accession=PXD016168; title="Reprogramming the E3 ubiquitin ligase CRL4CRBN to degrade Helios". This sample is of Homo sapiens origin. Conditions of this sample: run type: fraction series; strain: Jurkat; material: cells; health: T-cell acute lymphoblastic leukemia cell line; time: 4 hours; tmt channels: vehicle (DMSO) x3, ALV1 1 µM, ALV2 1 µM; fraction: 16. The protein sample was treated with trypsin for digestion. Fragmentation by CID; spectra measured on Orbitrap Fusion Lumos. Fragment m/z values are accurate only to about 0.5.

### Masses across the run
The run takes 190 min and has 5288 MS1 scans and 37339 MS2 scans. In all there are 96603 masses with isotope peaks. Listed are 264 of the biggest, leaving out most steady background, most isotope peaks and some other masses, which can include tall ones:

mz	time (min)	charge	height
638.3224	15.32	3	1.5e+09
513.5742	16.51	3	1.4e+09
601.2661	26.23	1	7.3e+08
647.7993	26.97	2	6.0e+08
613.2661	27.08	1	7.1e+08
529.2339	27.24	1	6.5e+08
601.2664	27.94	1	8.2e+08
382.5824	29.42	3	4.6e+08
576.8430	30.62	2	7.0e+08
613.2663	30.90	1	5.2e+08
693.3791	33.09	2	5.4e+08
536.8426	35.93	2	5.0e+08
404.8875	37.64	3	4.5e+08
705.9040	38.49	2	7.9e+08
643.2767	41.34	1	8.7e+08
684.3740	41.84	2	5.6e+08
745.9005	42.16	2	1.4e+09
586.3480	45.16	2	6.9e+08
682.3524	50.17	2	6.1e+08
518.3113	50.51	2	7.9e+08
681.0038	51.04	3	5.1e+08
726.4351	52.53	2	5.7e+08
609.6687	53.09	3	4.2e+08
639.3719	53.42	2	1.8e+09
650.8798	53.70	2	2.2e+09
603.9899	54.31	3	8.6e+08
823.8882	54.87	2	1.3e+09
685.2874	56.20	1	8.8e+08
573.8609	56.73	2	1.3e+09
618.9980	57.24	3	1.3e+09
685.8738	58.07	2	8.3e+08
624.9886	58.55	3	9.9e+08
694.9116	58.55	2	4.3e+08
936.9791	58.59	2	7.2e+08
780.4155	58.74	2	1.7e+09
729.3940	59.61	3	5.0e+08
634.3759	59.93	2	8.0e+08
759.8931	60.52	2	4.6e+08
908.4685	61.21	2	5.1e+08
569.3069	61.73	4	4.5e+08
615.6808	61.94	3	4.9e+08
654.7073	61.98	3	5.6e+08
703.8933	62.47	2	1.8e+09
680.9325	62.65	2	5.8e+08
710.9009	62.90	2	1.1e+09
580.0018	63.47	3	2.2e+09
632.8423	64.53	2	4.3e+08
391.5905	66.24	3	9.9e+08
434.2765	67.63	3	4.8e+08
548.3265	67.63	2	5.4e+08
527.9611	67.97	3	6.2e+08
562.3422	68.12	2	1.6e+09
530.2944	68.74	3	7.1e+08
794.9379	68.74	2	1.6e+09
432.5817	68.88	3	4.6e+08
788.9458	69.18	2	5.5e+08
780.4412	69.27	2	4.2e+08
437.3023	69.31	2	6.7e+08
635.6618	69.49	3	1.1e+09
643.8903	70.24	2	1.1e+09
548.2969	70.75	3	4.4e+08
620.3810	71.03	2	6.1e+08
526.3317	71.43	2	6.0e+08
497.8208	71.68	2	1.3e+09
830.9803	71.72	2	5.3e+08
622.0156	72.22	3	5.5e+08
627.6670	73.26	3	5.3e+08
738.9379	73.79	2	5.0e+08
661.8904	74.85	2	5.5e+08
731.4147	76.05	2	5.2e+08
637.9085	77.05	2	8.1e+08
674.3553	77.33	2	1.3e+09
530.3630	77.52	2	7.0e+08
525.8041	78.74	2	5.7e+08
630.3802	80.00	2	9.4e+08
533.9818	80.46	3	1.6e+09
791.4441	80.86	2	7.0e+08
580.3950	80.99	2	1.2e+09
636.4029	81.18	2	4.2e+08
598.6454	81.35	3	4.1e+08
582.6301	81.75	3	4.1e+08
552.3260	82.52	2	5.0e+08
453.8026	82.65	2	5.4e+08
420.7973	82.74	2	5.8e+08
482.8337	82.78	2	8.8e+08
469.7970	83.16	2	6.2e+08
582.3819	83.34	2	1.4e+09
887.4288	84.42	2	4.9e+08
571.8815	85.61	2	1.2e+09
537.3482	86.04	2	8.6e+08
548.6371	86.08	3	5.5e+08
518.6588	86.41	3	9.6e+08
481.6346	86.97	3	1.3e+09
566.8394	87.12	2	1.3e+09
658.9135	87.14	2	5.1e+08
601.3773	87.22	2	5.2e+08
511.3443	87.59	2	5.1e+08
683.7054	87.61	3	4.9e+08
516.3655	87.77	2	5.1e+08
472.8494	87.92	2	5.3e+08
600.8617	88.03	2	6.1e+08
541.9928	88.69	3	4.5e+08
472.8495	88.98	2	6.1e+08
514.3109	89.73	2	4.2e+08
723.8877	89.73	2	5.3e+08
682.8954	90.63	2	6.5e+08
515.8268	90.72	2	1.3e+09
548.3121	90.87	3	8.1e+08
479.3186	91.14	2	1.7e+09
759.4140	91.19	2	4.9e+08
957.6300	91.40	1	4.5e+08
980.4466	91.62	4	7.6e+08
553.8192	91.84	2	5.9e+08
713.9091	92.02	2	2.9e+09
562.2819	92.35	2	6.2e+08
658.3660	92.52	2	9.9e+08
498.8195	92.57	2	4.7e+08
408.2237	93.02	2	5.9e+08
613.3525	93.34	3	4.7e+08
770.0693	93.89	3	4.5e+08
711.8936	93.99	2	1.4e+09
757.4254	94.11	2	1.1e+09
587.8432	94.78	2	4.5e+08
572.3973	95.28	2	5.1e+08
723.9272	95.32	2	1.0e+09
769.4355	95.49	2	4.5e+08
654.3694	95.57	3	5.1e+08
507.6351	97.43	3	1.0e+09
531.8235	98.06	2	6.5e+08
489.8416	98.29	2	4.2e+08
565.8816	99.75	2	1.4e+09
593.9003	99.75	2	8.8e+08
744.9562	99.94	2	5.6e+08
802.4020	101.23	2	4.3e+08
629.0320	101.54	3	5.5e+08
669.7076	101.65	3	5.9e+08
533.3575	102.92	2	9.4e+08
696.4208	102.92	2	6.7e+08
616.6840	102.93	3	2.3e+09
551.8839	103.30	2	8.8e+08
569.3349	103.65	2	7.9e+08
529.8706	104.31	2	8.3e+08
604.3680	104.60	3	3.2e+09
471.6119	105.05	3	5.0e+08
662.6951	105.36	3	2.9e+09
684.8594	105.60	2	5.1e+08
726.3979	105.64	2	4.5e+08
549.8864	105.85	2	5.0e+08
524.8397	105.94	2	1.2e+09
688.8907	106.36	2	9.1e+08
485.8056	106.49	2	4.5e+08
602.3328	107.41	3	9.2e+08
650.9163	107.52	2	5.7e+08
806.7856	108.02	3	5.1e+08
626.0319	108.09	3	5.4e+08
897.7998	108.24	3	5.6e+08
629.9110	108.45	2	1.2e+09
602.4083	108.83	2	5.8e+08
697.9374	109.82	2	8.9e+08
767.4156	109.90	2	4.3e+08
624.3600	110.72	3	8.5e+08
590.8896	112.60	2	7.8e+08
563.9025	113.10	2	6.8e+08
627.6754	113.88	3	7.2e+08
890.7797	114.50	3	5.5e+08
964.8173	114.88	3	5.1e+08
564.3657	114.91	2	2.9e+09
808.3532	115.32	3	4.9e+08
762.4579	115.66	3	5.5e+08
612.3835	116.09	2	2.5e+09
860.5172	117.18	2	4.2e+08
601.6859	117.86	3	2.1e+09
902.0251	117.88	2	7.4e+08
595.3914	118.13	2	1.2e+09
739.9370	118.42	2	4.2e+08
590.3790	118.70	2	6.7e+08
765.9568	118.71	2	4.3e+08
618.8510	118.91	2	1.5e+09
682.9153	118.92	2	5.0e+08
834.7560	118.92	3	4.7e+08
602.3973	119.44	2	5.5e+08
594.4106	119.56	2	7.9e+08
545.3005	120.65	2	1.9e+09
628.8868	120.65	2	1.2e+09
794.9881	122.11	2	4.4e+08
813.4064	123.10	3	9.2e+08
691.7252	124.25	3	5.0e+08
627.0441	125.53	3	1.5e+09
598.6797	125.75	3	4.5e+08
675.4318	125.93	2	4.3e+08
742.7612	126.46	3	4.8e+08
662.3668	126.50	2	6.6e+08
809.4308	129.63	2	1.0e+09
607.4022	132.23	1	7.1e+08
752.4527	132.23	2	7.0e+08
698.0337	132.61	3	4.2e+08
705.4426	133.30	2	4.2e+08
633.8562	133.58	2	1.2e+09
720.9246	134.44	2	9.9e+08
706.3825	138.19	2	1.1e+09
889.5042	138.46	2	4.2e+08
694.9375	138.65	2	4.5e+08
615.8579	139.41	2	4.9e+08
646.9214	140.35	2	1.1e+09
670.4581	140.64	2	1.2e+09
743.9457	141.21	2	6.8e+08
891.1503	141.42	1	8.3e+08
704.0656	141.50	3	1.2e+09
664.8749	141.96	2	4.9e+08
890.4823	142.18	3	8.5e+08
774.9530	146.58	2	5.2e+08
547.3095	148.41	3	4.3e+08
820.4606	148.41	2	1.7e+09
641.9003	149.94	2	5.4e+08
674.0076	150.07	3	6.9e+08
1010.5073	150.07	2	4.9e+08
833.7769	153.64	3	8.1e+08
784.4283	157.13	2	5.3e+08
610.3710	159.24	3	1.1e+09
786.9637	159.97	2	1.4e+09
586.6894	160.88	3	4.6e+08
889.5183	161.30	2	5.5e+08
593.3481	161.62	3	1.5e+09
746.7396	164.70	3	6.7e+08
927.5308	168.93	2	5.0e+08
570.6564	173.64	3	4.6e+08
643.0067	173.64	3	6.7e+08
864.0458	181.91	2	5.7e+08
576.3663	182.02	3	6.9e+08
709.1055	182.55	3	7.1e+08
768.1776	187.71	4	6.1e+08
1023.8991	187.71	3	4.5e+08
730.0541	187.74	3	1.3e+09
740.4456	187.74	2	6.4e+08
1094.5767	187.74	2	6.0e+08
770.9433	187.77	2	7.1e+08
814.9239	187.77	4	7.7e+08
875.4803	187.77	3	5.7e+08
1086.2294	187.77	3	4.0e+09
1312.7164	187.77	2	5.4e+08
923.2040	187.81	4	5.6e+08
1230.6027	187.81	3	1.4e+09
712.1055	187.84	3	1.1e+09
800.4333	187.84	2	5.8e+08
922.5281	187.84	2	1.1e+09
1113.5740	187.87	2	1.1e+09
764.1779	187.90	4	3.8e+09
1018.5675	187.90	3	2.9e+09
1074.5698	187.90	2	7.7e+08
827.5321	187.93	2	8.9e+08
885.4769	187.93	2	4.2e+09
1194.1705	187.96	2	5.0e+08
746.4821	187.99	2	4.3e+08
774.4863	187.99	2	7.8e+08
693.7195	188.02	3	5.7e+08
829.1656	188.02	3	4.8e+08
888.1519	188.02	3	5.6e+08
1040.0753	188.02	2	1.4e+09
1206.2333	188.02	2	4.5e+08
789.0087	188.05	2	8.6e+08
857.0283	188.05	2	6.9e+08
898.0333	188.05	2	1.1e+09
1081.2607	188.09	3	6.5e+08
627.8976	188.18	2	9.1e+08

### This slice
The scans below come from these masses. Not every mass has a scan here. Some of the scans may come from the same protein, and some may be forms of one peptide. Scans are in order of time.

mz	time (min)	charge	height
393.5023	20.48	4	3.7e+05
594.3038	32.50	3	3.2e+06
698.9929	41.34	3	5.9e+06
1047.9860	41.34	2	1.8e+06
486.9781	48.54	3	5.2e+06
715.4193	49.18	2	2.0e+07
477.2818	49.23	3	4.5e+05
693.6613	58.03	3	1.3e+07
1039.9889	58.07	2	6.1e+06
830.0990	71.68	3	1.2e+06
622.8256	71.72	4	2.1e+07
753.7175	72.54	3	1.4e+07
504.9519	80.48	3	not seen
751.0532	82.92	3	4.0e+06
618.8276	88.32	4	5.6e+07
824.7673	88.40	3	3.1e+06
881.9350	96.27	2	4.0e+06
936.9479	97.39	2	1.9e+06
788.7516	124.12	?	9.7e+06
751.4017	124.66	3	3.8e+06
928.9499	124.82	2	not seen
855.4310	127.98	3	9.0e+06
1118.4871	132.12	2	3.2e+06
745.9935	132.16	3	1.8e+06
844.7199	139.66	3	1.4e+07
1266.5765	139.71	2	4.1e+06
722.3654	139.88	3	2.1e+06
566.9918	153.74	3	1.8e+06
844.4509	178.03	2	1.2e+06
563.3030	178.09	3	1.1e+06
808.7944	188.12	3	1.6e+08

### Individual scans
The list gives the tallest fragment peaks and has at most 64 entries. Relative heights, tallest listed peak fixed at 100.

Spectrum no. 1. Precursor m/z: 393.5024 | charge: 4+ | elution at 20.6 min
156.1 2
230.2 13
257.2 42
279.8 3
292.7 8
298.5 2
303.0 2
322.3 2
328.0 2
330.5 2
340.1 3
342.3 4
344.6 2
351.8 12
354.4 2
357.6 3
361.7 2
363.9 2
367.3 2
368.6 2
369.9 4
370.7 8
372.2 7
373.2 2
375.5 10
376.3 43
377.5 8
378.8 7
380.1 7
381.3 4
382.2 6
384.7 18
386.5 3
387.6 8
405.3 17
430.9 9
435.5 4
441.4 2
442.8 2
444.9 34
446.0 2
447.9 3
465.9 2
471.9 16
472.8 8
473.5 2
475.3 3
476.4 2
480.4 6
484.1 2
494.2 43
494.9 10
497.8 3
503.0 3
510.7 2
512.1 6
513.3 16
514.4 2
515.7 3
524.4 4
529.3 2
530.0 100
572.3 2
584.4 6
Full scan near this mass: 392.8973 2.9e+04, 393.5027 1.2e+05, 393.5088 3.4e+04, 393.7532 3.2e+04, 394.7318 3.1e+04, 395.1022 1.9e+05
Peak annotations: [(376.3, "y1 +K(+229.16)"), (513.3, "y2 +H"), (257.2, "y2(2+)"), (584.4, "y3 +A"), (351.8, "b2(2+) +(+229.16)-K(+229.16)D"), (444.9, "b4(2+) +SV"), (494.2, "b5(2+) +V"), (530.0, "b6(2+) +A"), (514.4, "y2 isotope")]
Possible peptides: {"(+229.16)-K(+229.16)DSVVAHK(+229.16)": "almost certain, 98%"}
From: E3 ubiquitin-protein ligase ZFP91 (ZFP91, Q96JP5)

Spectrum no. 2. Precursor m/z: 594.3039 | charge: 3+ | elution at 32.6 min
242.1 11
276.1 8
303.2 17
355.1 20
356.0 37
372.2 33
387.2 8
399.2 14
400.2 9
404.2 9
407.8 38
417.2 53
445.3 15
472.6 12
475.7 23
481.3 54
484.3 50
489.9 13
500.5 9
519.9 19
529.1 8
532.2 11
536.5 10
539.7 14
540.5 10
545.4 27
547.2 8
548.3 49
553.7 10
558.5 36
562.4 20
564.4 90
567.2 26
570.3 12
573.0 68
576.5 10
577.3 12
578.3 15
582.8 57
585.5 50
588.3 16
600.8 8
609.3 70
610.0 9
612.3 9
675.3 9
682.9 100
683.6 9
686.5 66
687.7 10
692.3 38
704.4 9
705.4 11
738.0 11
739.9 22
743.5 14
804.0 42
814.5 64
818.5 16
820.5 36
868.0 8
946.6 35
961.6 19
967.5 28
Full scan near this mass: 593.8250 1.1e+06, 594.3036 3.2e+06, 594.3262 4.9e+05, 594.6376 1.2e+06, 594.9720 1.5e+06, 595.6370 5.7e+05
Peak annotations: [(303.2, "y2 +QR"), (417.2, "y3 +N"), (564.4, "y4 +F"), (692.3, "y5 +Q"), (820.5, "y6 +Q"), (967.5, "y7 +M(+15.99)"), (484.3, "y7(2+)"), (519.9, "y8(2+) +A"), (548.3, "y9(2+) +G"), (612.3, "y10(2+) +Q"), (445.3, "b2 +(+229.16)-SQ"), (558.5, "b3 +L"), (686.5, "b4 +Q"), (743.5, "b5 +G"), (814.5, "b6 +A"), (407.8, "b6(2+)"), (961.6, "b7 +M(+15.99)"), (481.3, "b7(2+)"), (545.4, "b8(2+) +Q"), (609.3, "b9(2+) +Q"), (682.9, "b10(2+) +F"), (739.9, "b11(2+) +N"), (804.0, "b12(2+) +Q"), (547.2, "y4-NH3"), (536.5, "b8-H2O(2+)"), (687.7, "b4 isotope")]
Possible peptides: {"(+229.16)-SQLQGAM(+15.99)QQFNQR": "almost certain, 99%"}
From: E3 ubiquitin-protein ligase Itchy homolog (ITCH, Q96J02)

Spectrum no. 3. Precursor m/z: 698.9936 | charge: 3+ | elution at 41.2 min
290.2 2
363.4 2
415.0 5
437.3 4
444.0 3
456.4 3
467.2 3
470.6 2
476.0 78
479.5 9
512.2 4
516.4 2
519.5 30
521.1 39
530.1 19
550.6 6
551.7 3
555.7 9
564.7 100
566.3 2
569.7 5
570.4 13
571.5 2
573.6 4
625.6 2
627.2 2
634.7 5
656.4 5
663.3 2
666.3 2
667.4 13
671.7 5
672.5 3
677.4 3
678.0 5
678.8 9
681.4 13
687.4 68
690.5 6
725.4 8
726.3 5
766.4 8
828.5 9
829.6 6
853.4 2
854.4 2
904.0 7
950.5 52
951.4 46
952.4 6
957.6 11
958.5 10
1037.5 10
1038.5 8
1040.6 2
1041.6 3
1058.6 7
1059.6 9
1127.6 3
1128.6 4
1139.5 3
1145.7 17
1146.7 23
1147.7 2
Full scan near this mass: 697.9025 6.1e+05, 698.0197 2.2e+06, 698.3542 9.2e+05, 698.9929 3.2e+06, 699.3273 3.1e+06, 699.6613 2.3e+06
Peak annotations: [(290.2, "y2 +DR"), (437.3, "y3 +M(+15.99)"), (725.4, "y5 +C(+57.02)Q"), (853.4, "y6 +Q"), (950.5, "y7 +P"), (476.0, "y7(2+)"), (1037.5, "y8 +S"), (519.5, "y8(2+)"), (569.7, "y9(2+) +T"), (456.4, "b2 +(+229.16)-IL"), (828.5, "b5 +NEE"), (957.6, "b6 +E"), (479.5, "b6(2+)"), (1058.6, "b7 +T"), (530.1, "b7(2+)"), (1145.7, "b8 +S"), (681.4, "b4-H2O"), (1040.6, "b7-H2O"), (1041.6, "b7-NH3"), (521.1, "b7-H2O(2+)"), (1127.6, "b8-H2O"), (1128.6, "b8-NH3"), (564.7, "b8-H2O(2+)"), (829.6, "b5 isotope"), (1038.5, "y8 isotope")]
Possible peptides: {"(+229.16)-ILNEEETSPQC(+57.02)QM(+15.99)DR": "almost certain, 99%"}
From: NCK-interacting protein with SH3 domain (NCKIPSD, Q9NZQ3)

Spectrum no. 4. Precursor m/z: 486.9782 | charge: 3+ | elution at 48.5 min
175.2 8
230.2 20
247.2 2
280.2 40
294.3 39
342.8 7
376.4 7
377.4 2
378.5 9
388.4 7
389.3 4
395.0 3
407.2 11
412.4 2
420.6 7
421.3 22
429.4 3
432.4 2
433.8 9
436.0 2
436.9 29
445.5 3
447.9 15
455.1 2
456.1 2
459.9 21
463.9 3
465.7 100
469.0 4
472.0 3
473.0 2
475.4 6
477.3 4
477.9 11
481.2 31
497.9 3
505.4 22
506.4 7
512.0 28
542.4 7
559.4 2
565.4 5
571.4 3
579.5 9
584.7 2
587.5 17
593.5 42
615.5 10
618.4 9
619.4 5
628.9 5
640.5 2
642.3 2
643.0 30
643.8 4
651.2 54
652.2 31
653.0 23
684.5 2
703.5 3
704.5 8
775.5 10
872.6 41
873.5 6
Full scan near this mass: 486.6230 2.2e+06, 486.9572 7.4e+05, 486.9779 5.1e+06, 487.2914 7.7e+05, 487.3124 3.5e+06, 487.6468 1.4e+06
Peak annotations: [(175.2, "y1 +R"), (565.4, "y4 +QYV"), (775.5, "y6 +PI"), (388.4, "y6(2+)"), (872.6, "y7 +P"), (436.9, "y7(2+)"), (587.5, "b1 +(+229.16)-K(+229.16)"), (294.3, "b1(2+)"), (684.5, "b2 +P"), (342.8, "b2(2+)"), (447.9, "b4(2+) +PI"), (512.0, "b5(2+) +Q"), (593.5, "b6(2+) +Y"), (643.0, "b7(2+) +V"), (481.2, "p-H2O(3+)"), (873.5, "y7 isotope")]
Possible peptides: {"(+229.16)-K(+229.16)PPIQYVR": "almost certain, 99%"}
From: E3 ubiquitin-protein ligase ZFP91 (ZFP91, Q96JP5)

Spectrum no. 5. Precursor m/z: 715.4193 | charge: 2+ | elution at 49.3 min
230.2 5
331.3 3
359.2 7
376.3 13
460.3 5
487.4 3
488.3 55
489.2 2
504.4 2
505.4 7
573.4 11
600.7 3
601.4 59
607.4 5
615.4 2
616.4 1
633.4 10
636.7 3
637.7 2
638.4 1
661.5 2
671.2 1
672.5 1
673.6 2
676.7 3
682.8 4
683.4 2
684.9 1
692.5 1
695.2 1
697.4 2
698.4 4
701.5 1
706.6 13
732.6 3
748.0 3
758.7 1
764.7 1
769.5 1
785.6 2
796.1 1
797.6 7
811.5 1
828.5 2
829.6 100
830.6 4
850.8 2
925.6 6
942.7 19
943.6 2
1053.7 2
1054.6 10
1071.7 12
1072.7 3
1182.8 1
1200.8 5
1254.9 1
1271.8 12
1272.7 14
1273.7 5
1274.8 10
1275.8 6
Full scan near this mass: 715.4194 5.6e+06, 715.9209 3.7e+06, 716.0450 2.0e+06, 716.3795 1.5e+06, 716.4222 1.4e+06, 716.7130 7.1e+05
Peak annotations: [(376.3, "y1 +K(+229.16)"), (505.4, "y2 +E"), (633.4, "y3 +Q"), (732.6, "y4 +V"), (829.6, "y5 +P"), (942.7, "y6 +I"), (1071.7, "y7 +E"), (359.2, "b1 +(+229.16)-E"), (488.3, "b2 +E"), (601.4, "b3 +I"), (698.4, "b4 +P"), (797.6, "b5 +V"), (1054.6, "b7 +QE"), (487.4, "y2-H2O"), (331.3, "a1"), (460.3, "a2"), (573.4, "a3"), (706.6, "p-H2O(2+)"), (489.2, "b2 isotope"), (830.6, "y5 isotope"), (943.6, "y6 isotope"), (1072.7, "y7 isotope")]
Possible peptides: {"(+229.16)-EEIPVQEK(+229.16)": "almost certain, 99%"}
From: RAD51-associated protein 1 (RAD51AP1, Q96B01)

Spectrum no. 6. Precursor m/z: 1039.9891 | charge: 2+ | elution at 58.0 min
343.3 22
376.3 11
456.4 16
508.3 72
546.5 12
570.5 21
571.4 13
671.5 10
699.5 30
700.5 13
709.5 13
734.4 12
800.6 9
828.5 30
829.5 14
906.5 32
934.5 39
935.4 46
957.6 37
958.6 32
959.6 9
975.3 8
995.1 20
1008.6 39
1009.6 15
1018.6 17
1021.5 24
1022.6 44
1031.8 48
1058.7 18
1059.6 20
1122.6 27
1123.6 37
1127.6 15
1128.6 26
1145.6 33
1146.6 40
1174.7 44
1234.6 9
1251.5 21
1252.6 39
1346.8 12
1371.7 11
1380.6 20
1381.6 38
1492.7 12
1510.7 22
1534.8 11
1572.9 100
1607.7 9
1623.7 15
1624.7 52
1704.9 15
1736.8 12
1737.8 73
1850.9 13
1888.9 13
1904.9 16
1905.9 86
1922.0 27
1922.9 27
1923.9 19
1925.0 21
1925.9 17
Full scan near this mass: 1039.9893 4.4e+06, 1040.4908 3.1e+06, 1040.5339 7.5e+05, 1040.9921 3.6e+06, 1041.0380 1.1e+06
Compared with scan 3, this peptide measures about 16.00 Da lighter. The peaks in common include that scan's b2, b5, b6, b7 and b8. Moved by the same mass: that scan's y5 to 709.5, y7 to 934.5, y8 to 1021.5.
Peak annotations: [(709.5, "y5"), (934.5, "y7 +PQ"), (1021.5, "y8 +S"), (1122.6, "y9 +T"), (1251.5, "y10 +E"), (1380.6, "y11 +E"), (1623.7, "y13 +NE"), (1736.8, "y14 +L"), (343.3, "b1 +(+229.16)-I"), (456.4, "b2 +L"), (570.5, "b3 +N"), (699.5, "b4 +E"), (828.5, "b5 +E"), (957.6, "b6 +E"), (1058.7, "b7 +T"), (1145.6, "b8 +S"), (1904.9, "b14"), (1234.6, "y10-NH3"), (1492.7, "y12-NH3"), (1127.6, "b8-H2O"), (1128.6, "b8-NH3"), (671.5, "a4"), (800.6, "a5"), (700.5, "b4 isotope"), (829.5, "b5 isotope")]
Possible peptides: {"(+229.16)-ILNEEETSPQC(+57.02)QMDR": "almost certain, 99%"}
From: NCK-interacting protein with SH3 domain (NCKIPSD, Q9NZQ3)

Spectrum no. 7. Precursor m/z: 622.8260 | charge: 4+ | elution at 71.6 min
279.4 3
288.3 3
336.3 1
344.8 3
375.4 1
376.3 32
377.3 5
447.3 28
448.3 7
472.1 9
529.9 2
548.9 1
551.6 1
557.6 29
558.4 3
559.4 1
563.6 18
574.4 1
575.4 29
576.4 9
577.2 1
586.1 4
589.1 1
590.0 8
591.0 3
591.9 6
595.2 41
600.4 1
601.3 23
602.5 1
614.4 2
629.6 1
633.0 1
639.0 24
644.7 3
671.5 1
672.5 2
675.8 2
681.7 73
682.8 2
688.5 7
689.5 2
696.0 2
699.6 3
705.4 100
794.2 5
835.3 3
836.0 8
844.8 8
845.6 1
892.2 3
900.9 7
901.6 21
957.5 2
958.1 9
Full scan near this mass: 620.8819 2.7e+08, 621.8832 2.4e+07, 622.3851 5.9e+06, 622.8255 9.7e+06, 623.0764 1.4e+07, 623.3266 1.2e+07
Peak annotations: [(376.3, "y1 +K(+229.16)"), (447.3, "y2 +A"), (575.4, "y3 +Q"), (288.3, "y3(2+)"), (344.8, "y4(2+) +L"), (644.7, "y10(2+)"), (794.2, "b12(2+)"), (844.8, "b13(2+) +T"), (563.6, "b13(3+)"), (900.9, "b14(2+) +L"), (639.0, "b15(3+) +L"), (681.7, "b16(3+) +Q"), (705.4, "b17(3+) +A"), (557.6, "b13-H2O(3+) or y3-H2O"), (601.3, "b8(2+) or b14(3+)"), (377.3, "y1 isotope"), (448.3, "y2 isotope"), (576.4, "y3 isotope")]
Possible peptides: {"(+229.16)-WYHGHM(+15.99)SGGQAETLLQAK(+229.16)": "almost certain, 98%"}
From: Tyrosine-protein phosphatase non-receptor type 6 (PTPN6, P29350)

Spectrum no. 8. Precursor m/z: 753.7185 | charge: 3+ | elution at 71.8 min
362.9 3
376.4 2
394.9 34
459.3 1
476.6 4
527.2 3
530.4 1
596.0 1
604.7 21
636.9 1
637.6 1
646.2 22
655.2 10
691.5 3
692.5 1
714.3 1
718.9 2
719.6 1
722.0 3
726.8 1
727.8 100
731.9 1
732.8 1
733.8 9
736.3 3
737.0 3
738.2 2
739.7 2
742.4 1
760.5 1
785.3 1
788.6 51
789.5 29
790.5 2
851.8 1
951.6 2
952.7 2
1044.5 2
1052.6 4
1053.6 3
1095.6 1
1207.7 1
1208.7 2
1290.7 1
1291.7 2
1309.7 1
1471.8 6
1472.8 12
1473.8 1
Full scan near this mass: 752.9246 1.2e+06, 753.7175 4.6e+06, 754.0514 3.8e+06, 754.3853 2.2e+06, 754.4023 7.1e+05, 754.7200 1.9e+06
Peak annotations: [(691.5, "y4"), (788.6, "y5 +P"), (394.9, "y5(2+)"), (951.6, "y6 +Y"), (476.6, "y6(2+)"), (1052.6, "y7 +T"), (1207.7, "b9"), (604.7, "b9(2+)"), (655.2, "b10(2+) +T"), (1471.8, "b11 +Y"), (736.3, "b11(2+)"), (1291.7, "b10-NH3"), (646.2, "b10-H2O(2+)"), (727.8, "b11-H2O(2+)"), (692.5, "y4 isotope"), (789.5, "y5 isotope"), (952.7, "y6 isotope"), (1053.6, "y7 isotope")]
Possible peptides: {"(+229.16)-GQESEYGNITYPPAM(+15.99)K(+229.16)": "highly likely, 90%"}
From: Tyrosine-protein phosphatase non-receptor type 6 (PTPN6, P29350)

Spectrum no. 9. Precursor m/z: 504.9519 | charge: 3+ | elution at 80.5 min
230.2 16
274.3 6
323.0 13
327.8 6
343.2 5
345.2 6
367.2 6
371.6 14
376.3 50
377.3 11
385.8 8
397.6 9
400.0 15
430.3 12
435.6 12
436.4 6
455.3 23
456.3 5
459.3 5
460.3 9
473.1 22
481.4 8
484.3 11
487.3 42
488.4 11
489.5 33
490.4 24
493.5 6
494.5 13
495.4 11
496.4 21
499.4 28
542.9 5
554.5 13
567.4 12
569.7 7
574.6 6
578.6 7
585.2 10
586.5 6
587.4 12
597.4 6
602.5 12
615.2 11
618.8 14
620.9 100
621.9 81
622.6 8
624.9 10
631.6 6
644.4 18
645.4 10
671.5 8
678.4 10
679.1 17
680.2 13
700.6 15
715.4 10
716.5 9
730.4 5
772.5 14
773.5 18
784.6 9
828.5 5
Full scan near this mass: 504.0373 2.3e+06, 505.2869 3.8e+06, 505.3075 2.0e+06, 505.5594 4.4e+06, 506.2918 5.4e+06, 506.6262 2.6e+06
Peak annotations: [(376.3, "y1 +K(+229.16)"), (371.6, "y4(2+) +PHM"), (400.0, "y5(2+) +G"), (585.2, "y8(2+) +WLA"), (345.2, "b1 +(+229.16)-D"), (715.4, "b4 +WLA"), (772.5, "b5 +G"), (435.6, "y6(2+) or b6(2+)"), (644.4, "y3 or b3"), (377.3, "y1 isotope")]
Possible peptides: {"(+229.16)-DWLAGPHMK(+229.16)": "almost certain, 99%"}
From: Ankyrin repeat domain-containing protein 11 (ANKRD11, Q6UB99)

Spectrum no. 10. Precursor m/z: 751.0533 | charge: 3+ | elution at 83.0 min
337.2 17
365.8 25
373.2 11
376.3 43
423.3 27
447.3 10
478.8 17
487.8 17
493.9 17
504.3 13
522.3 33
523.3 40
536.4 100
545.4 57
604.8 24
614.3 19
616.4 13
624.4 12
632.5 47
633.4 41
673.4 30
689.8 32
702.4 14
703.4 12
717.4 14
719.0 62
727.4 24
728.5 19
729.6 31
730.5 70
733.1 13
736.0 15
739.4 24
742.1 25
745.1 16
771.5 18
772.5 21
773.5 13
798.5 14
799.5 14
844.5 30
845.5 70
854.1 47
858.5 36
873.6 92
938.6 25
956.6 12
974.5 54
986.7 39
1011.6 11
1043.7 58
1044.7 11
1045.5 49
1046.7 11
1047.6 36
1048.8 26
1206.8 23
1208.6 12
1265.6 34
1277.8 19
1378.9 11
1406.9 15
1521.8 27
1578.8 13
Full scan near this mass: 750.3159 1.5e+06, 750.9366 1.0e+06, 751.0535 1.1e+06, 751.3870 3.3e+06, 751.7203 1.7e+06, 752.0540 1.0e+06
Peak annotations: [(376.3, "y1 +K(+229.16)"), (536.4, "y2 +C(+57.02)"), (673.4, "y3 +H"), (337.2, "y3(2+)"), (730.5, "y4 +G"), (365.8, "y4(2+)"), (845.5, "y5 +D"), (974.5, "y6 +E"), (487.8, "y6(2+)"), (1045.5, "y7 +A"), (523.3, "y7(2+)"), (1208.6, "y8 +Y"), (604.8, "y8(2+)"), (1265.6, "y9 +G"), (689.8, "y10(2+) +L"), (854.1, "y13(2+) +SLQ"), (545.4, "b3 +(+229.16)-SID"), (632.5, "b4 +S"), (873.6, "b6 +LQ"), (986.7, "b7 +L"), (493.9, "b7(2+)"), (1043.7, "b8 +G"), (522.3, "b8(2+)"), (1206.8, "b9 +Y"), (1277.8, "b10 +A"), (1406.9, "b11 +E"), (1521.8, "b12 +D"), (1578.8, "b13 +G"), (858.5, "b14(2+) +H"), (938.6, "b15(2+) +C(+57.02)"), (956.6, "y6-H2O"), (624.4, "y9-H2O(2+)"), (614.3, "b4-H2O"), (727.4, "b5-H2O"), (1378.9, "y10 or a11"), (1044.7, "b8 isotope"), (1046.7, "y7 isotope")]
Possible peptides: {"(+229.16)-SIDSLQLGYAEDGHC(+57.02)K(+229.16)": "almost certain, 99%"}
From: Carnitine O-palmitoyltransferase 1, liver isoform (CPT1A, P50416)

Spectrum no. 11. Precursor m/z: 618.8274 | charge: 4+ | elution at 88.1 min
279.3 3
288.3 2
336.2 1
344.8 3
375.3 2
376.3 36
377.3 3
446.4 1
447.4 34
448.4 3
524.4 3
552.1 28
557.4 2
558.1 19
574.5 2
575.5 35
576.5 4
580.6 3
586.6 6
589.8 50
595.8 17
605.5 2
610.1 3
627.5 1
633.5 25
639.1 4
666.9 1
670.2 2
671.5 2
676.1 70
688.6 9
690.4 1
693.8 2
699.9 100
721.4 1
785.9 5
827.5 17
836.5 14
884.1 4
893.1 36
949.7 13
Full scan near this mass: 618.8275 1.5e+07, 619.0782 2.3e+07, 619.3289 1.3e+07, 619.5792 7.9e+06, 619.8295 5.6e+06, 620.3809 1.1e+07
Relative to scan 7, this peptide measures about 15.99 Da lighter. The peaks in common include that scan's y1, y2, y3, y3(2+) and y4(2+). Moved by the same mass, divided by the ion's charge: that scan's b12(2+) to 785.9, b13(2+) to 836.5, b13(3+) to 558.1, b14(2+) to 893.1, b15(3+) to 633.5.
Peak annotations: [(376.3, "y1 +K(+229.16)"), (447.4, "y2 +A"), (575.5, "y3 +Q"), (288.3, "y3(2+)"), (688.6, "y4 +L"), (344.8, "y4(2+)"), (552.1, "y8(2+)"), (586.6, "y15(3+)"), (785.9, "b12(2+)"), (836.5, "b13(2+) +T"), (558.1, "b13(3+)"), (893.1, "b14(2+) +L"), (595.8, "b14(3+)"), (949.7, "b15(2+) +L"), (633.5, "b15(3+)"), (676.1, "b16(3+) +Q"), (699.9, "b17(3+) +A"), (557.4, "y3-H2O"), (827.5, "b13-H2O(2+)"), (884.1, "b14-H2O(2+)"), (377.3, "y1 isotope"), (448.4, "y2 isotope"), (576.5, "y3 isotope")]
Possible peptides: {"(+229.16)-WYHGHMSGGQAETLLQAK(+229.16)": "almost certain, 99%"}
From: Tyrosine-protein phosphatase non-receptor type 6 (PTPN6, P29350)

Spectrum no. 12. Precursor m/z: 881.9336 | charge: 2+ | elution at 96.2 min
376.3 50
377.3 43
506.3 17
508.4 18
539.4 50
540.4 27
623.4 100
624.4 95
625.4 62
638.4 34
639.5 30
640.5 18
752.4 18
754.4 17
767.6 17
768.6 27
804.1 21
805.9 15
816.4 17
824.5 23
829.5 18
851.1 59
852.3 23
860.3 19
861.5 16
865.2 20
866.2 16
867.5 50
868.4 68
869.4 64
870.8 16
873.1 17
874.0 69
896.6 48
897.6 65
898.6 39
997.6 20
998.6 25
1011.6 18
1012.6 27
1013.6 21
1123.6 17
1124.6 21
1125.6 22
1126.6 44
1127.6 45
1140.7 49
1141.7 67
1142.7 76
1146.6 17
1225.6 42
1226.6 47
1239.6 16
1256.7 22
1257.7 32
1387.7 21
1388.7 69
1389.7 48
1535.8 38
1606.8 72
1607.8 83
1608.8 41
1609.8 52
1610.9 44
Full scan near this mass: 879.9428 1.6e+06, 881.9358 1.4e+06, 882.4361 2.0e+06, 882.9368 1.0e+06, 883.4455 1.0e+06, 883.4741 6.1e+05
Peak annotations: [(376.3, "y1 +K(+229.16)"), (539.4, "y2 +Y"), (638.4, "y3 +V"), (767.6, "y4 +E"), (896.6, "y5 +E"), (1011.6, "y6 +D"), (506.3, "y6(2+)"), (1140.7, "y7 +E"), (508.4, "b2 +(+229.16)-FM"), (623.4, "b3 +D"), (752.4, "b4 +E"), (867.5, "b5 +D"), (1125.6, "b7 +EE"), (1387.7, "b9 +VY"), (1123.6, "y7-NH3"), (873.1, "p-H2O(2+)")]
Possible peptides: {"(+229.16)-FMDEDEEVYK(+229.16)": "almost certain, 99%"}
From: Microfibrillar-associated protein 1 (MFAP1, P55081)

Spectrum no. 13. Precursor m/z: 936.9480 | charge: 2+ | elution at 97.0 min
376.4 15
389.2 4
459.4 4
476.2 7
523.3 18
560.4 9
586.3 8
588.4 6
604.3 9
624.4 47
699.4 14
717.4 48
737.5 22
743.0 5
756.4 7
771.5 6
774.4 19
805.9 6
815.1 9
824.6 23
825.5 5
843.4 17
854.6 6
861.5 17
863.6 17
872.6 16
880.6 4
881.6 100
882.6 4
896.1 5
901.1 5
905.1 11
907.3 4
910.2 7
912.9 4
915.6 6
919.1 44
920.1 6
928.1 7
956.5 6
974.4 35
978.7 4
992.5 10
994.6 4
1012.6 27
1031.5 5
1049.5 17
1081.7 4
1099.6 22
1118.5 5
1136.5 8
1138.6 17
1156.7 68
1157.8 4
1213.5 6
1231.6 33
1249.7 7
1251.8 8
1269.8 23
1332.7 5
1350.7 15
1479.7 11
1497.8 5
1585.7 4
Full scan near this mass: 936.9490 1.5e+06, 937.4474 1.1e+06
Peak annotations: [(376.4, "y1 +K(+229.16)"), (523.3, "y2 +M(+15.99)"), (624.4, "y3 +T"), (737.5, "y4 +L"), (824.6, "y5 +S"), (881.6, "y6 +G"), (1012.6, "y7 +M"), (1099.6, "y8 +S"), (1156.7, "y9 +G"), (1269.8, "y10 +L"), (743.0, "y12(2+) +SQ"), (771.5, "y13(2+) +G"), (815.1, "y14(2+) +S"), (872.6, "y15(2+) +D"), (389.2, "b4"), (476.2, "b5 +S"), (604.3, "b6 +Q"), (717.4, "b7 +L"), (774.4, "b8 +G"), (861.5, "b9 +S"), (992.5, "b10 +M"), (1049.5, "b11 +G"), (1136.5, "b12 +S"), (1249.7, "b13 +L"), (1350.7, "b14 +T"), (1497.8, "b15 +M(+15.99)"), (994.6, "y7-H2O"), (1081.7, "y8-H2O"), (1138.6, "y9-H2O"), (1251.8, "y10-H2O"), (586.3, "b6-H2O"), (699.4, "b7-H2O"), (756.4, "b8-H2O"), (843.4, "b9-H2O"), (974.4, "b10-H2O"), (1031.5, "b11-H2O"), (1118.5, "b12-H2O"), (1231.6, "b13-H2O"), (1332.7, "b14-H2O"), (1479.7, "b15-H2O"), (863.6, "y6-H2O or y15-H2O(2+)"), (928.1, "p-H2O(2+)"), (825.5, "y5 isotope"), (882.6, "y6 isotope"), (1157.8, "y9 isotope")]
Possible peptides: {"(+42.01)-SDSGSQLGSMGSLTM(+15.99)K(+229.16)": "almost certain, 99%"}
From: E3 ubiquitin-protein ligase Itchy homolog (ITCH, Q96J02)

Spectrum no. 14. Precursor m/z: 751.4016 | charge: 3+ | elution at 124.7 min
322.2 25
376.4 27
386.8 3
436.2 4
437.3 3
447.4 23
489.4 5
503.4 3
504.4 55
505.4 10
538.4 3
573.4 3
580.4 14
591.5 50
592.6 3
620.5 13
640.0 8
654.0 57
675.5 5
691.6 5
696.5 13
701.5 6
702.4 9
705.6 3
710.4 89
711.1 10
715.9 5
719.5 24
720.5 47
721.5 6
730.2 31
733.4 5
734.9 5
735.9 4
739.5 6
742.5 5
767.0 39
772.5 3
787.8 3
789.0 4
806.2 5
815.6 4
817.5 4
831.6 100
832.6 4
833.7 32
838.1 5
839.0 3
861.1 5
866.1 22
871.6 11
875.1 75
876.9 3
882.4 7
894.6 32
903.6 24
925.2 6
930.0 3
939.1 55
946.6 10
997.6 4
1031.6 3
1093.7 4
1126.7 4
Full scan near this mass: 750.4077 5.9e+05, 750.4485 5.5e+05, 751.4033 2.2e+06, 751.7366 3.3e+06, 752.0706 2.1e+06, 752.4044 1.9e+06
Peak annotations: [(376.4, "y1 +K(+229.16)"), (447.4, "y2 +A"), (504.4, "y3 +G"), (591.5, "y4 +S"), (720.5, "y5 +E"), (833.7, "y6 +L"), (946.6, "y7 +L"), (1093.7, "y8 +F"), (691.6, "y10(2+) +C(+57.02)Q"), (538.4, "b3 +(+229.16)-NGH"), (701.5, "b4 +Y"), (772.5, "b5 +A"), (386.8, "b5(2+)"), (871.6, "b6 +V"), (1031.6, "b7 +C(+57.02)"), (580.4, "b8(2+) +Q"), (654.0, "b9(2+) +F"), (710.4, "b10(2+) +L"), (767.0, "b11(2+) +L"), (831.6, "b12(2+) +E"), (875.1, "b13(2+) +S"), (903.6, "b14(2+) +G"), (939.1, "b15(2+) +A"), (573.4, "y4-H2O"), (815.6, "y6-H2O"), (866.1, "b13-H2O(2+)"), (894.6, "b14-H2O(2+)"), (505.4, "y3 isotope"), (592.6, "y4 isotope"), (721.5, "y5 isotope")]
Possible peptides: {"(+229.16)-NGHYAVC(+57.02)QFLLESGAK(+229.16)": "almost certain, 99%"}
From: Ankyrin repeat domain-containing protein 39 (ANKRD39, Q53RE8)

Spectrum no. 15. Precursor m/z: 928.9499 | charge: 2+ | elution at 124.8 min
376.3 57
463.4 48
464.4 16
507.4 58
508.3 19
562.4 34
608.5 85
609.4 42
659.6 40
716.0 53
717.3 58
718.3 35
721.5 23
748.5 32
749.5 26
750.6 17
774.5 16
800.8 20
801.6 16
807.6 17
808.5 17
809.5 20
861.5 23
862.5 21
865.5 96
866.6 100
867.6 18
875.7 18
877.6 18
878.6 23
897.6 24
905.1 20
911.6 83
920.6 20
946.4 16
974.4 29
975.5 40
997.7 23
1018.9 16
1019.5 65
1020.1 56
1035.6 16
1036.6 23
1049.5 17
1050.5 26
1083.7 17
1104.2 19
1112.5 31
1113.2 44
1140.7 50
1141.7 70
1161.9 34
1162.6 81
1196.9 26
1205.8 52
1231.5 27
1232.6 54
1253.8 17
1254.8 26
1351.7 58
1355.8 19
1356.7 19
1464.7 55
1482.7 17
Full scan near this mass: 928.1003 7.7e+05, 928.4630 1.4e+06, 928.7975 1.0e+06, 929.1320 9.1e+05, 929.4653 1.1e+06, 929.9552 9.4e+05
Compared with scan 13, the neutral mass is about 16.00 Da lighter. Shared peaks include scan 13's b7, b8, b9, b11 and y1. Shifted by that mass: scan 13's y2 to 507.4, y3 to 608.5, y4 to 721.5, y5 to 808.5, y6 to 865.5.
Peak annotations: [(376.3, "y1 +K(+229.16)"), (507.4, "y2 +M"), (608.5, "y3 +T"), (721.5, "y4 +L"), (808.5, "y5 +S"), (865.5, "y6 +G"), (1083.7, "y8 +SM"), (1140.7, "y9 +G"), (1253.8, "y10 +L"), (717.3, "b7"), (774.5, "b8 +G"), (861.5, "b9 +S"), (1049.5, "b11 +MG"), (974.4, "b10-H2O"), (1231.5, "b13-H2O"), (1232.6, "b13-NH3"), (1464.7, "b15-NH3"), (508.3, "y2 isotope"), (609.4, "y3 isotope"), (718.3, "b7 isotope")]
Possible peptides: {"(+42.01)-SDSGSQLGSMGSLTMK(+229.16)": "almost certain, 99%"}
From: E3 ubiquitin-protein ligase Itchy homolog (ITCH, Q96J02)

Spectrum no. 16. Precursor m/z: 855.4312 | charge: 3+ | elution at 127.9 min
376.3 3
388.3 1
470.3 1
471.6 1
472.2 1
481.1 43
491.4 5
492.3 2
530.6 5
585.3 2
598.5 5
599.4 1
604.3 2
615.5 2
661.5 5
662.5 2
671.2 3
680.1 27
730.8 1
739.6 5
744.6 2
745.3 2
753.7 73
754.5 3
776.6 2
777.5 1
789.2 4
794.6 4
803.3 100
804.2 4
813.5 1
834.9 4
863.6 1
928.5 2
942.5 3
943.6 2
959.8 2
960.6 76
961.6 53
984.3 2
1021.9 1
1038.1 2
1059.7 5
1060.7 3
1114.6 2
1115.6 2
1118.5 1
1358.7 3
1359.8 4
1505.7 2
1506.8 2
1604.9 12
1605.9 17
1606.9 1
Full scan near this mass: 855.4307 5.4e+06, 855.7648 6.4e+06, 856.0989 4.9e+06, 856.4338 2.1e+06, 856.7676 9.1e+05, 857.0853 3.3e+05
Peak annotations: [(376.3, "y1 +K(+229.16)"), (491.4, "y2 +D"), (661.5, "y4 +GL"), (776.6, "y5 +D"), (960.6, "y7 +PS"), (481.1, "y7(2+)"), (1059.7, "y8 +V"), (530.6, "y8(2+)"), (388.3, "b2 +(+229.16)-AS"), (598.5, "b4 +PI"), (813.5, "b6 +TN"), (928.5, "b7 +D"), (1114.6, "b9 +GE"), (1358.7, "b11 +DE"), (680.1, "b11(2+)"), (1505.7, "b12 +F"), (753.7, "b12(2+)"), (1604.9, "b13 +V"), (803.3, "b13(2+)"), (942.5, "y7-H2O"), (744.6, "b12-H2O(2+)"), (492.3, "y2 isotope"), (599.4, "b4 isotope"), (662.5, "y4 isotope"), (777.5, "y5 isotope"), (961.6, "y7 isotope"), (1060.7, "y8 isotope"), (1115.6, "b9 isotope"), (1506.8, "b12 isotope")]
Possible peptides: {"(+229.16)-ASPITNDGEDEFVPSDGLDK(+229.16)": "almost certain, 99%"}
From: DNA topoisomerase 2-beta (TOP2B, Q02880)

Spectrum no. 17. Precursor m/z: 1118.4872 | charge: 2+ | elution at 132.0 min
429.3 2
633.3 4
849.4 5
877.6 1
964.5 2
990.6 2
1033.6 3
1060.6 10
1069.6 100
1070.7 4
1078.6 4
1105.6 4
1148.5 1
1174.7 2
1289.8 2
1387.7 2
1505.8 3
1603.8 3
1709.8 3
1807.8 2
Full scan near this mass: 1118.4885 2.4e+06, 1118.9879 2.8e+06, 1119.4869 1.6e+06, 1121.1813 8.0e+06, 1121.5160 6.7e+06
Peak annotations: [(633.3, "y5"), (849.4, "y7 +TD"), (964.5, "y8 +D"), (1807.8, "y15"), (429.3, "b2 +(+229.16)-AQ"), (877.6, "b6"), (990.6, "b7 +I"), (1105.6, "b8 +D"), (1387.7, "b10 +S(+79.97)D"), (1603.8, "b12 +TD"), (1033.6, "y9-H3PO4"), (1148.5, "y10-H3PO4"), (1709.8, "y15-H3PO4"), (1174.7, "b9-H3PO4"), (1289.8, "b10-H3PO4"), (1505.8, "b12-H3PO4"), (1069.6, "p-H3PO4(2+)")]
Possible peptides: {"(+229.16)-AQPFGFIDS(+79.97)DTDAEEER": "highly likely, 90%"}
From: Mediator of DNA damage checkpoint protein 1 (MDC1, Q14676)

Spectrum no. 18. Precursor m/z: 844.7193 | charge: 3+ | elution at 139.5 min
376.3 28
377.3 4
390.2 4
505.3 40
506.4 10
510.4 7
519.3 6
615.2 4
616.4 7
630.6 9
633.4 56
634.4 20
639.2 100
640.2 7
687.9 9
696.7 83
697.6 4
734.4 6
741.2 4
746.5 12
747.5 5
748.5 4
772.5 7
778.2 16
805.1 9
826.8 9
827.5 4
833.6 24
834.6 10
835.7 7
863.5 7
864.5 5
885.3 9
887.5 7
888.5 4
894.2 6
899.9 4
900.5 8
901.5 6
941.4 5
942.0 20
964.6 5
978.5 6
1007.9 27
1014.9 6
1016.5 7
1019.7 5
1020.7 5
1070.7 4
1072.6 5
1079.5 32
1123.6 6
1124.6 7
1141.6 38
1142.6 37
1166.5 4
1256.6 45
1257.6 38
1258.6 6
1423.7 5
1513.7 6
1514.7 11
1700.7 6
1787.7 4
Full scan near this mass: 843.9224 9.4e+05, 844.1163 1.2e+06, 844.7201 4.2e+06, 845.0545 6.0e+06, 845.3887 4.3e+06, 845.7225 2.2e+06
Peak annotations: [(376.3, "y1 +K(+229.16)"), (505.3, "y2 +E"), (633.4, "y3 +Q"), (746.5, "y4 +L"), (833.6, "y5 +S"), (1019.7, "y6 +W"), (510.4, "y6(2+)"), (639.2, "y8(2+) +PC(+57.02)"), (696.7, "y9(2+) +D"), (778.2, "y10(2+) +Y"), (899.9, "y12(2+) +ED"), (1007.9, "y14(2+) +SQ"), (390.2, "b3 +EFL"), (519.3, "b4 +E"), (734.4, "b6 +SQ"), (863.5, "b7 +E"), (978.5, "b8 +D"), (1141.6, "b9 +Y"), (1256.6, "b10 +D"), (1513.7, "b12 +PC(+57.02)"), (616.4, "y3-NH3"), (1123.6, "b9-H2O"), (1124.6, "b9-NH3"), (941.4, "b15-H2O(2+)"), (826.8, "y11-H2O(2+) or y11-NH3(2+)"), (885.3, "b14-H2O(2+) or b14-NH3(2+)"), (377.3, "y1 isotope"), (506.4, "y2 isotope"), (634.4, "y3 isotope"), (747.5, "y4 isotope"), (834.6, "y5 isotope"), (1257.6, "b10 isotope")]
Possible peptides: {"EFLESQEDYDPC(+57.02)WSLQEK(+229.16)": "almost certain, 99%"}
From: ADP-ribosylation factor GTPase-activating protein 1 (ARFGAP1, Q8N6T3)

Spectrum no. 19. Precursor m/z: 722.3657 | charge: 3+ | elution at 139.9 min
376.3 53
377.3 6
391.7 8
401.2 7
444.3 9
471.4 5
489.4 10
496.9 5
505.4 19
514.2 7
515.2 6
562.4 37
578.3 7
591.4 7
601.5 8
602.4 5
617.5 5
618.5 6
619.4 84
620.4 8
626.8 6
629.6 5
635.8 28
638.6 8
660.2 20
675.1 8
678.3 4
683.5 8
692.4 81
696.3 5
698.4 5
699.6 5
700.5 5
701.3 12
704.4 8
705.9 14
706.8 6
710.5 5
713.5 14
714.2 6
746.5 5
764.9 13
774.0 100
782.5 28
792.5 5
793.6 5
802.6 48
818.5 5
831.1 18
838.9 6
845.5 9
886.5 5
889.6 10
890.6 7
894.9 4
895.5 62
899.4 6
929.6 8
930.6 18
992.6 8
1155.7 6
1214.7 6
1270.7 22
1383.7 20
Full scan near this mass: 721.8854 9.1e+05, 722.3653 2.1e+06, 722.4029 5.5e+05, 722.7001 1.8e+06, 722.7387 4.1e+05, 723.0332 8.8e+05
Peak annotations: [(376.3, "y1 +K(+229.16)"), (505.4, "y2 +E"), (562.4, "y3 +G"), (619.4, "y4 +G"), (782.5, "y5 +Y"), (391.7, "y5(2+)"), (895.5, "y6 +L"), (471.4, "b2 +(+229.16)-IQ"), (845.5, "b6"), (1270.7, "b9 +FYD"), (635.8, "b9(2+)"), (1383.7, "b10 +L"), (692.4, "b10(2+)"), (774.0, "b11(2+) +Y"), (802.6, "b12(2+) +G"), (831.1, "b13(2+) +G"), (601.5, "y4-H2O"), (838.9, "y13-H2O(2+)"), (713.5, "b5-NH3"), (626.8, "b9-H2O(2+)"), (683.5, "b10-H2O(2+)"), (764.9, "b11-H2O(2+)"), (886.5, "b14-H2O(2+)"), (992.6, "b7 or y7-H2O"), (377.3, "y1 isotope"), (620.4, "y4 isotope")]
Possible peptides: {"(+229.16)-IQN(+0.98)SGDFYDLYGGEK(+229.16)": "highly likely, 85%", "(+229.16)-IQ(+0.98)NSGDFYDLYGGEK(+229.16)": "less likely, 10%"}
Positional isomers that this scan does not fully resolve.
From: Tyrosine-protein phosphatase non-receptor type 6 (PTPN6, P29350)

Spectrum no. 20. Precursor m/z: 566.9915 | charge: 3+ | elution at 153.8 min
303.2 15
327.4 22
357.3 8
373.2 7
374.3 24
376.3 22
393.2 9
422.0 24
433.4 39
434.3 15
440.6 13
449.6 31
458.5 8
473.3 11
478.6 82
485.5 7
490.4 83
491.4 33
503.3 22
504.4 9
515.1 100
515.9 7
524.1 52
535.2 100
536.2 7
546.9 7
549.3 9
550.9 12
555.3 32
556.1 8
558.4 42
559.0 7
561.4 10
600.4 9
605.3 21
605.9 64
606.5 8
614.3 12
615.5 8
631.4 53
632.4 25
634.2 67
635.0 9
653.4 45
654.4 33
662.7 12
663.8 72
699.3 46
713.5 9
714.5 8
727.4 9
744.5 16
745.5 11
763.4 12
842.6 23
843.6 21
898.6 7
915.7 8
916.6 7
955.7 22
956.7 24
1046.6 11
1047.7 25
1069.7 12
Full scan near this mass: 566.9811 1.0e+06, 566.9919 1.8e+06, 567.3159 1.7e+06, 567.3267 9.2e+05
Peak annotations: [(303.2, "y2 +QR"), (374.3, "y3 +A"), (503.3, "y4 +E"), (631.4, "y5 +Q"), (744.5, "y6 +L"), (373.2, "y6(2+)"), (600.4, "b3 +(+229.16)-LQE"), (713.5, "b4 +L"), (842.6, "b5 +E"), (955.7, "b6 +L"), (478.6, "b6(2+)"), (535.2, "b7(2+) +L"), (663.8, "b9(2+) +QE"), (699.3, "b10(2+) +A"), (763.4, "b11(2+) +Q"), (614.3, "y5-NH3"), (561.4, "p-H2O(3+)"), (504.4, "y4 isotope"), (632.4, "y5 isotope")]
Possible peptides: {"(+229.16)-LQELELLQEAQR": "almost certain, 99%"}
From: Differentially expressed in FDCP 6 homolog (DEF6, Q9H4E7)

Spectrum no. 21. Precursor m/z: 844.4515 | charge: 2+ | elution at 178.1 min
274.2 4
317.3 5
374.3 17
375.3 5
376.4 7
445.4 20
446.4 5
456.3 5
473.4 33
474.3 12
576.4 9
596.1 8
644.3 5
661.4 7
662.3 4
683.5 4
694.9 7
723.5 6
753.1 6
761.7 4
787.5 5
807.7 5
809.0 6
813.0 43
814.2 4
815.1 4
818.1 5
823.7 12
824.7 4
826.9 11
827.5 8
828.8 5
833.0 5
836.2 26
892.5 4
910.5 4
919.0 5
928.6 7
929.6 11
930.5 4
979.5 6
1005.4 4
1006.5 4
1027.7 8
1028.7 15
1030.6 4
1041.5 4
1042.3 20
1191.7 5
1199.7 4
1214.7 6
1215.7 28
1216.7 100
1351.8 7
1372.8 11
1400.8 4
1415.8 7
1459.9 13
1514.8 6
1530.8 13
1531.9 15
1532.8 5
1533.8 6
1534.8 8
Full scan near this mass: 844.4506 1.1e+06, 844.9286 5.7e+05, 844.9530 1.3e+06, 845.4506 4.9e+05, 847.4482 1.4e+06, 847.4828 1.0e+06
Peak annotations: [(661.4, "y4"), (1005.4, "y7 +NMV"), (1215.7, "y9 +PI"), (317.3, "b1 +(+229.16)-S"), (374.3, "b2 +G"), (473.4, "b3 +V"), (683.5, "b5 +PI"), (928.6, "b7 +NM"), (1027.7, "b8 +V"), (644.3, "y4-NH3"), (910.5, "b7-H2O"), (445.4, "a3"), (836.2, "p-NH3(2+)"), (375.3, "b2 isotope"), (474.3, "b3 isotope"), (662.3, "y4 isotope")]
Possible peptides: {"(+229.16)-SGVPINMVWWNR": "almost certain, 99%"}
From: PAN2-PAN3 deadenylation complex subunit PAN3 (PAN3, Q58A45)

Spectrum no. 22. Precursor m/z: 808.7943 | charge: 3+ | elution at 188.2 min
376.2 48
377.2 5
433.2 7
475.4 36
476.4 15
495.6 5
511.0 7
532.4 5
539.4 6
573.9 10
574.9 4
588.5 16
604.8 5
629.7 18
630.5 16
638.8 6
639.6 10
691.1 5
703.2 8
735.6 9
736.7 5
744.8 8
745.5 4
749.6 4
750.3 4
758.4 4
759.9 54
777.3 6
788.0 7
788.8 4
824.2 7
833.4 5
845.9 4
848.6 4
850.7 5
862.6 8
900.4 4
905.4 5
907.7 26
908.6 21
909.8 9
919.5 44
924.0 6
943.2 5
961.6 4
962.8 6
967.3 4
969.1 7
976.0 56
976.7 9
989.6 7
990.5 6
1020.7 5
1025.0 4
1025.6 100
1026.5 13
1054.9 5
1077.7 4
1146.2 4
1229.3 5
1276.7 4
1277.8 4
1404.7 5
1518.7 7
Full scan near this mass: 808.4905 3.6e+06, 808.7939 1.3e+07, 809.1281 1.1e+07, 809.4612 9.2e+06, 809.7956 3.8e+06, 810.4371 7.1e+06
Peak annotations: [(376.2, "y1 +K(+229.16)"), (475.4, "y2 +V"), (588.5, "y3 +L"), (735.6, "y4 +F"), (850.7, "y5 +D"), (907.7, "y6 +G"), (1020.7, "y7 +I"), (989.6, "b6"), (1276.7, "b9 +SSL"), (1404.7, "b10 +Q"), (759.9, "b11(2+) +I"), (788.0, "b12(2+) +G"), (745.5, "b4-H2O"), (629.7, "b9-H2O(2+)"), (961.6, "a6"), (976.0, "y15(2+) or b15(2+)"), (377.2, "y1 isotope"), (476.4, "y2 isotope"), (736.7, "y4 isotope")]
Possible peptides: {"(+229.16)-IMC(+57.02)EILSSLQIGDFLVK(+229.16)": "almost certain, 99%"}
From: Histidine--tRNA ligase, cytoplasmic (HARS1, P12081)

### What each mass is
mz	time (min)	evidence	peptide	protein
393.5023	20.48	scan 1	(+229.16)-K(+229.16)DSVVAHK(+229.16)	ZFP91
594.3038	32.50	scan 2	(+229.16)-SQLQGAM(+15.99)QQFNQR	ITCH
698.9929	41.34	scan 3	(+229.16)-ILNEEETSPQC(+57.02)QM(+15.99)DR	NCKIPSD
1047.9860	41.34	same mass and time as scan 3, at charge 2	(+229.16)-ILNEEETSPQC(+57.02)QM(+15.99)DR	NCKIPSD
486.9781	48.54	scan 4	(+229.16)-K(+229.16)PPIQYVR	ZFP91
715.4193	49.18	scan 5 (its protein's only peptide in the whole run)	(+229.16)-EEIPVQEK(+229.16)	RAD51AP1 (rests on one peptide)
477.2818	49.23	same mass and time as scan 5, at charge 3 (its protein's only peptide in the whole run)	(+229.16)-EEIPVQEK(+229.16)	RAD51AP1 (rests on one peptide)
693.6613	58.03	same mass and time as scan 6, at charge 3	(+229.16)-ILNEEETSPQC(+57.02)QMDR	NCKIPSD
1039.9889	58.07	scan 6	(+229.16)-ILNEEETSPQC(+57.02)QMDR	NCKIPSD
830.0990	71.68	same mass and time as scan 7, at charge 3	(+229.16)-WYHGHM(+15.99)SGGQAETLLQAK(+229.16)	PTPN6
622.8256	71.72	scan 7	(+229.16)-WYHGHM(+15.99)SGGQAETLLQAK(+229.16)	PTPN6
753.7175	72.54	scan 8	(+229.16)-GQESEYGNITYPPAM(+15.99)K(+229.16)	PTPN6
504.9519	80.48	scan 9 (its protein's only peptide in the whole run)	(+229.16)-DWLAGPHMK(+229.16)	ANKRD11 (rests on one peptide)
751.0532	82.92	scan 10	(+229.16)-SIDSLQLGYAEDGHC(+57.02)K(+229.16)	CPT1A
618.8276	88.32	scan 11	(+229.16)-WYHGHMSGGQAETLLQAK(+229.16)	PTPN6
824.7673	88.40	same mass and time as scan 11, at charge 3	(+229.16)-WYHGHMSGGQAETLLQAK(+229.16)	PTPN6
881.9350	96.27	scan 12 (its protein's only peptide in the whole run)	(+229.16)-FMDEDEEVYK(+229.16)	MFAP1 (rests on one peptide)
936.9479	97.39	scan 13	(+42.01)-SDSGSQLGSMGSLTM(+15.99)K(+229.16)	ITCH
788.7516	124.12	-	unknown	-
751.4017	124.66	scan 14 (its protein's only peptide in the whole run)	(+229.16)-NGHYAVC(+57.02)QFLLESGAK(+229.16)	ANKRD39 (rests on one peptide)
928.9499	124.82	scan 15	(+42.01)-SDSGSQLGSMGSLTMK(+229.16)	ITCH
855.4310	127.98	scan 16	(+229.16)-ASPITNDGEDEFVPSDGLDK(+229.16)	TOP2B
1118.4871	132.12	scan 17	(+229.16)-AQPFGFIDS(+79.97)DTDAEEER	MDC1
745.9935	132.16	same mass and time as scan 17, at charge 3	(+229.16)-AQPFGFIDS(+79.97)DTDAEEER	MDC1
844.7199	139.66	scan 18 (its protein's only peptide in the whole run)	EFLESQEDYDPC(+57.02)WSLQEK(+229.16)	ARFGAP1 (rests on one peptide)
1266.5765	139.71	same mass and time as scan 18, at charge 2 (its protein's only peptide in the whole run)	EFLESQEDYDPC(+57.02)WSLQEK(+229.16)	ARFGAP1 (rests on one peptide)
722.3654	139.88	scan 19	(+229.16)-IQN(+0.98)SGDFYDLYGGEK(+229.16) (site uncertain)	PTPN6
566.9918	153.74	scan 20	(+229.16)-LQELELLQEAQR	DEF6
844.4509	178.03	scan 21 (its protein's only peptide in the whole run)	(+229.16)-SGVPINMVWWNR	PAN3 (rests on one peptide)
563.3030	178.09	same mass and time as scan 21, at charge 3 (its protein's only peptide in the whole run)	(+229.16)-SGVPINMVWWNR	PAN3 (rests on one peptide)
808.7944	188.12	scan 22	(+229.16)-IMC(+57.02)EILSSLQIGDFLVK(+229.16)	HARS1

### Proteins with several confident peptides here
- Scans 1 and 4: 2 peptides of E3 ubiquitin-protein ligase ZFP91 (ZFP91, Q96JP5). These scans cover residues 305-312 and 442-449 of its 570 residues.
- Scans 2, 13 and 15: 2 peptides of E3 ubiquitin-protein ligase Itchy homolog (ITCH, Q96J02). These scans cover residues 2-17 and 405-417 of its 903 residues.
- Scans 7, 8, 11 and 19: 3 peptides of Tyrosine-protein phosphatase non-receptor type 6 (PTPN6, P29350). These scans cover residues 54-68, 110-127 and 531-546 of its 595 residues.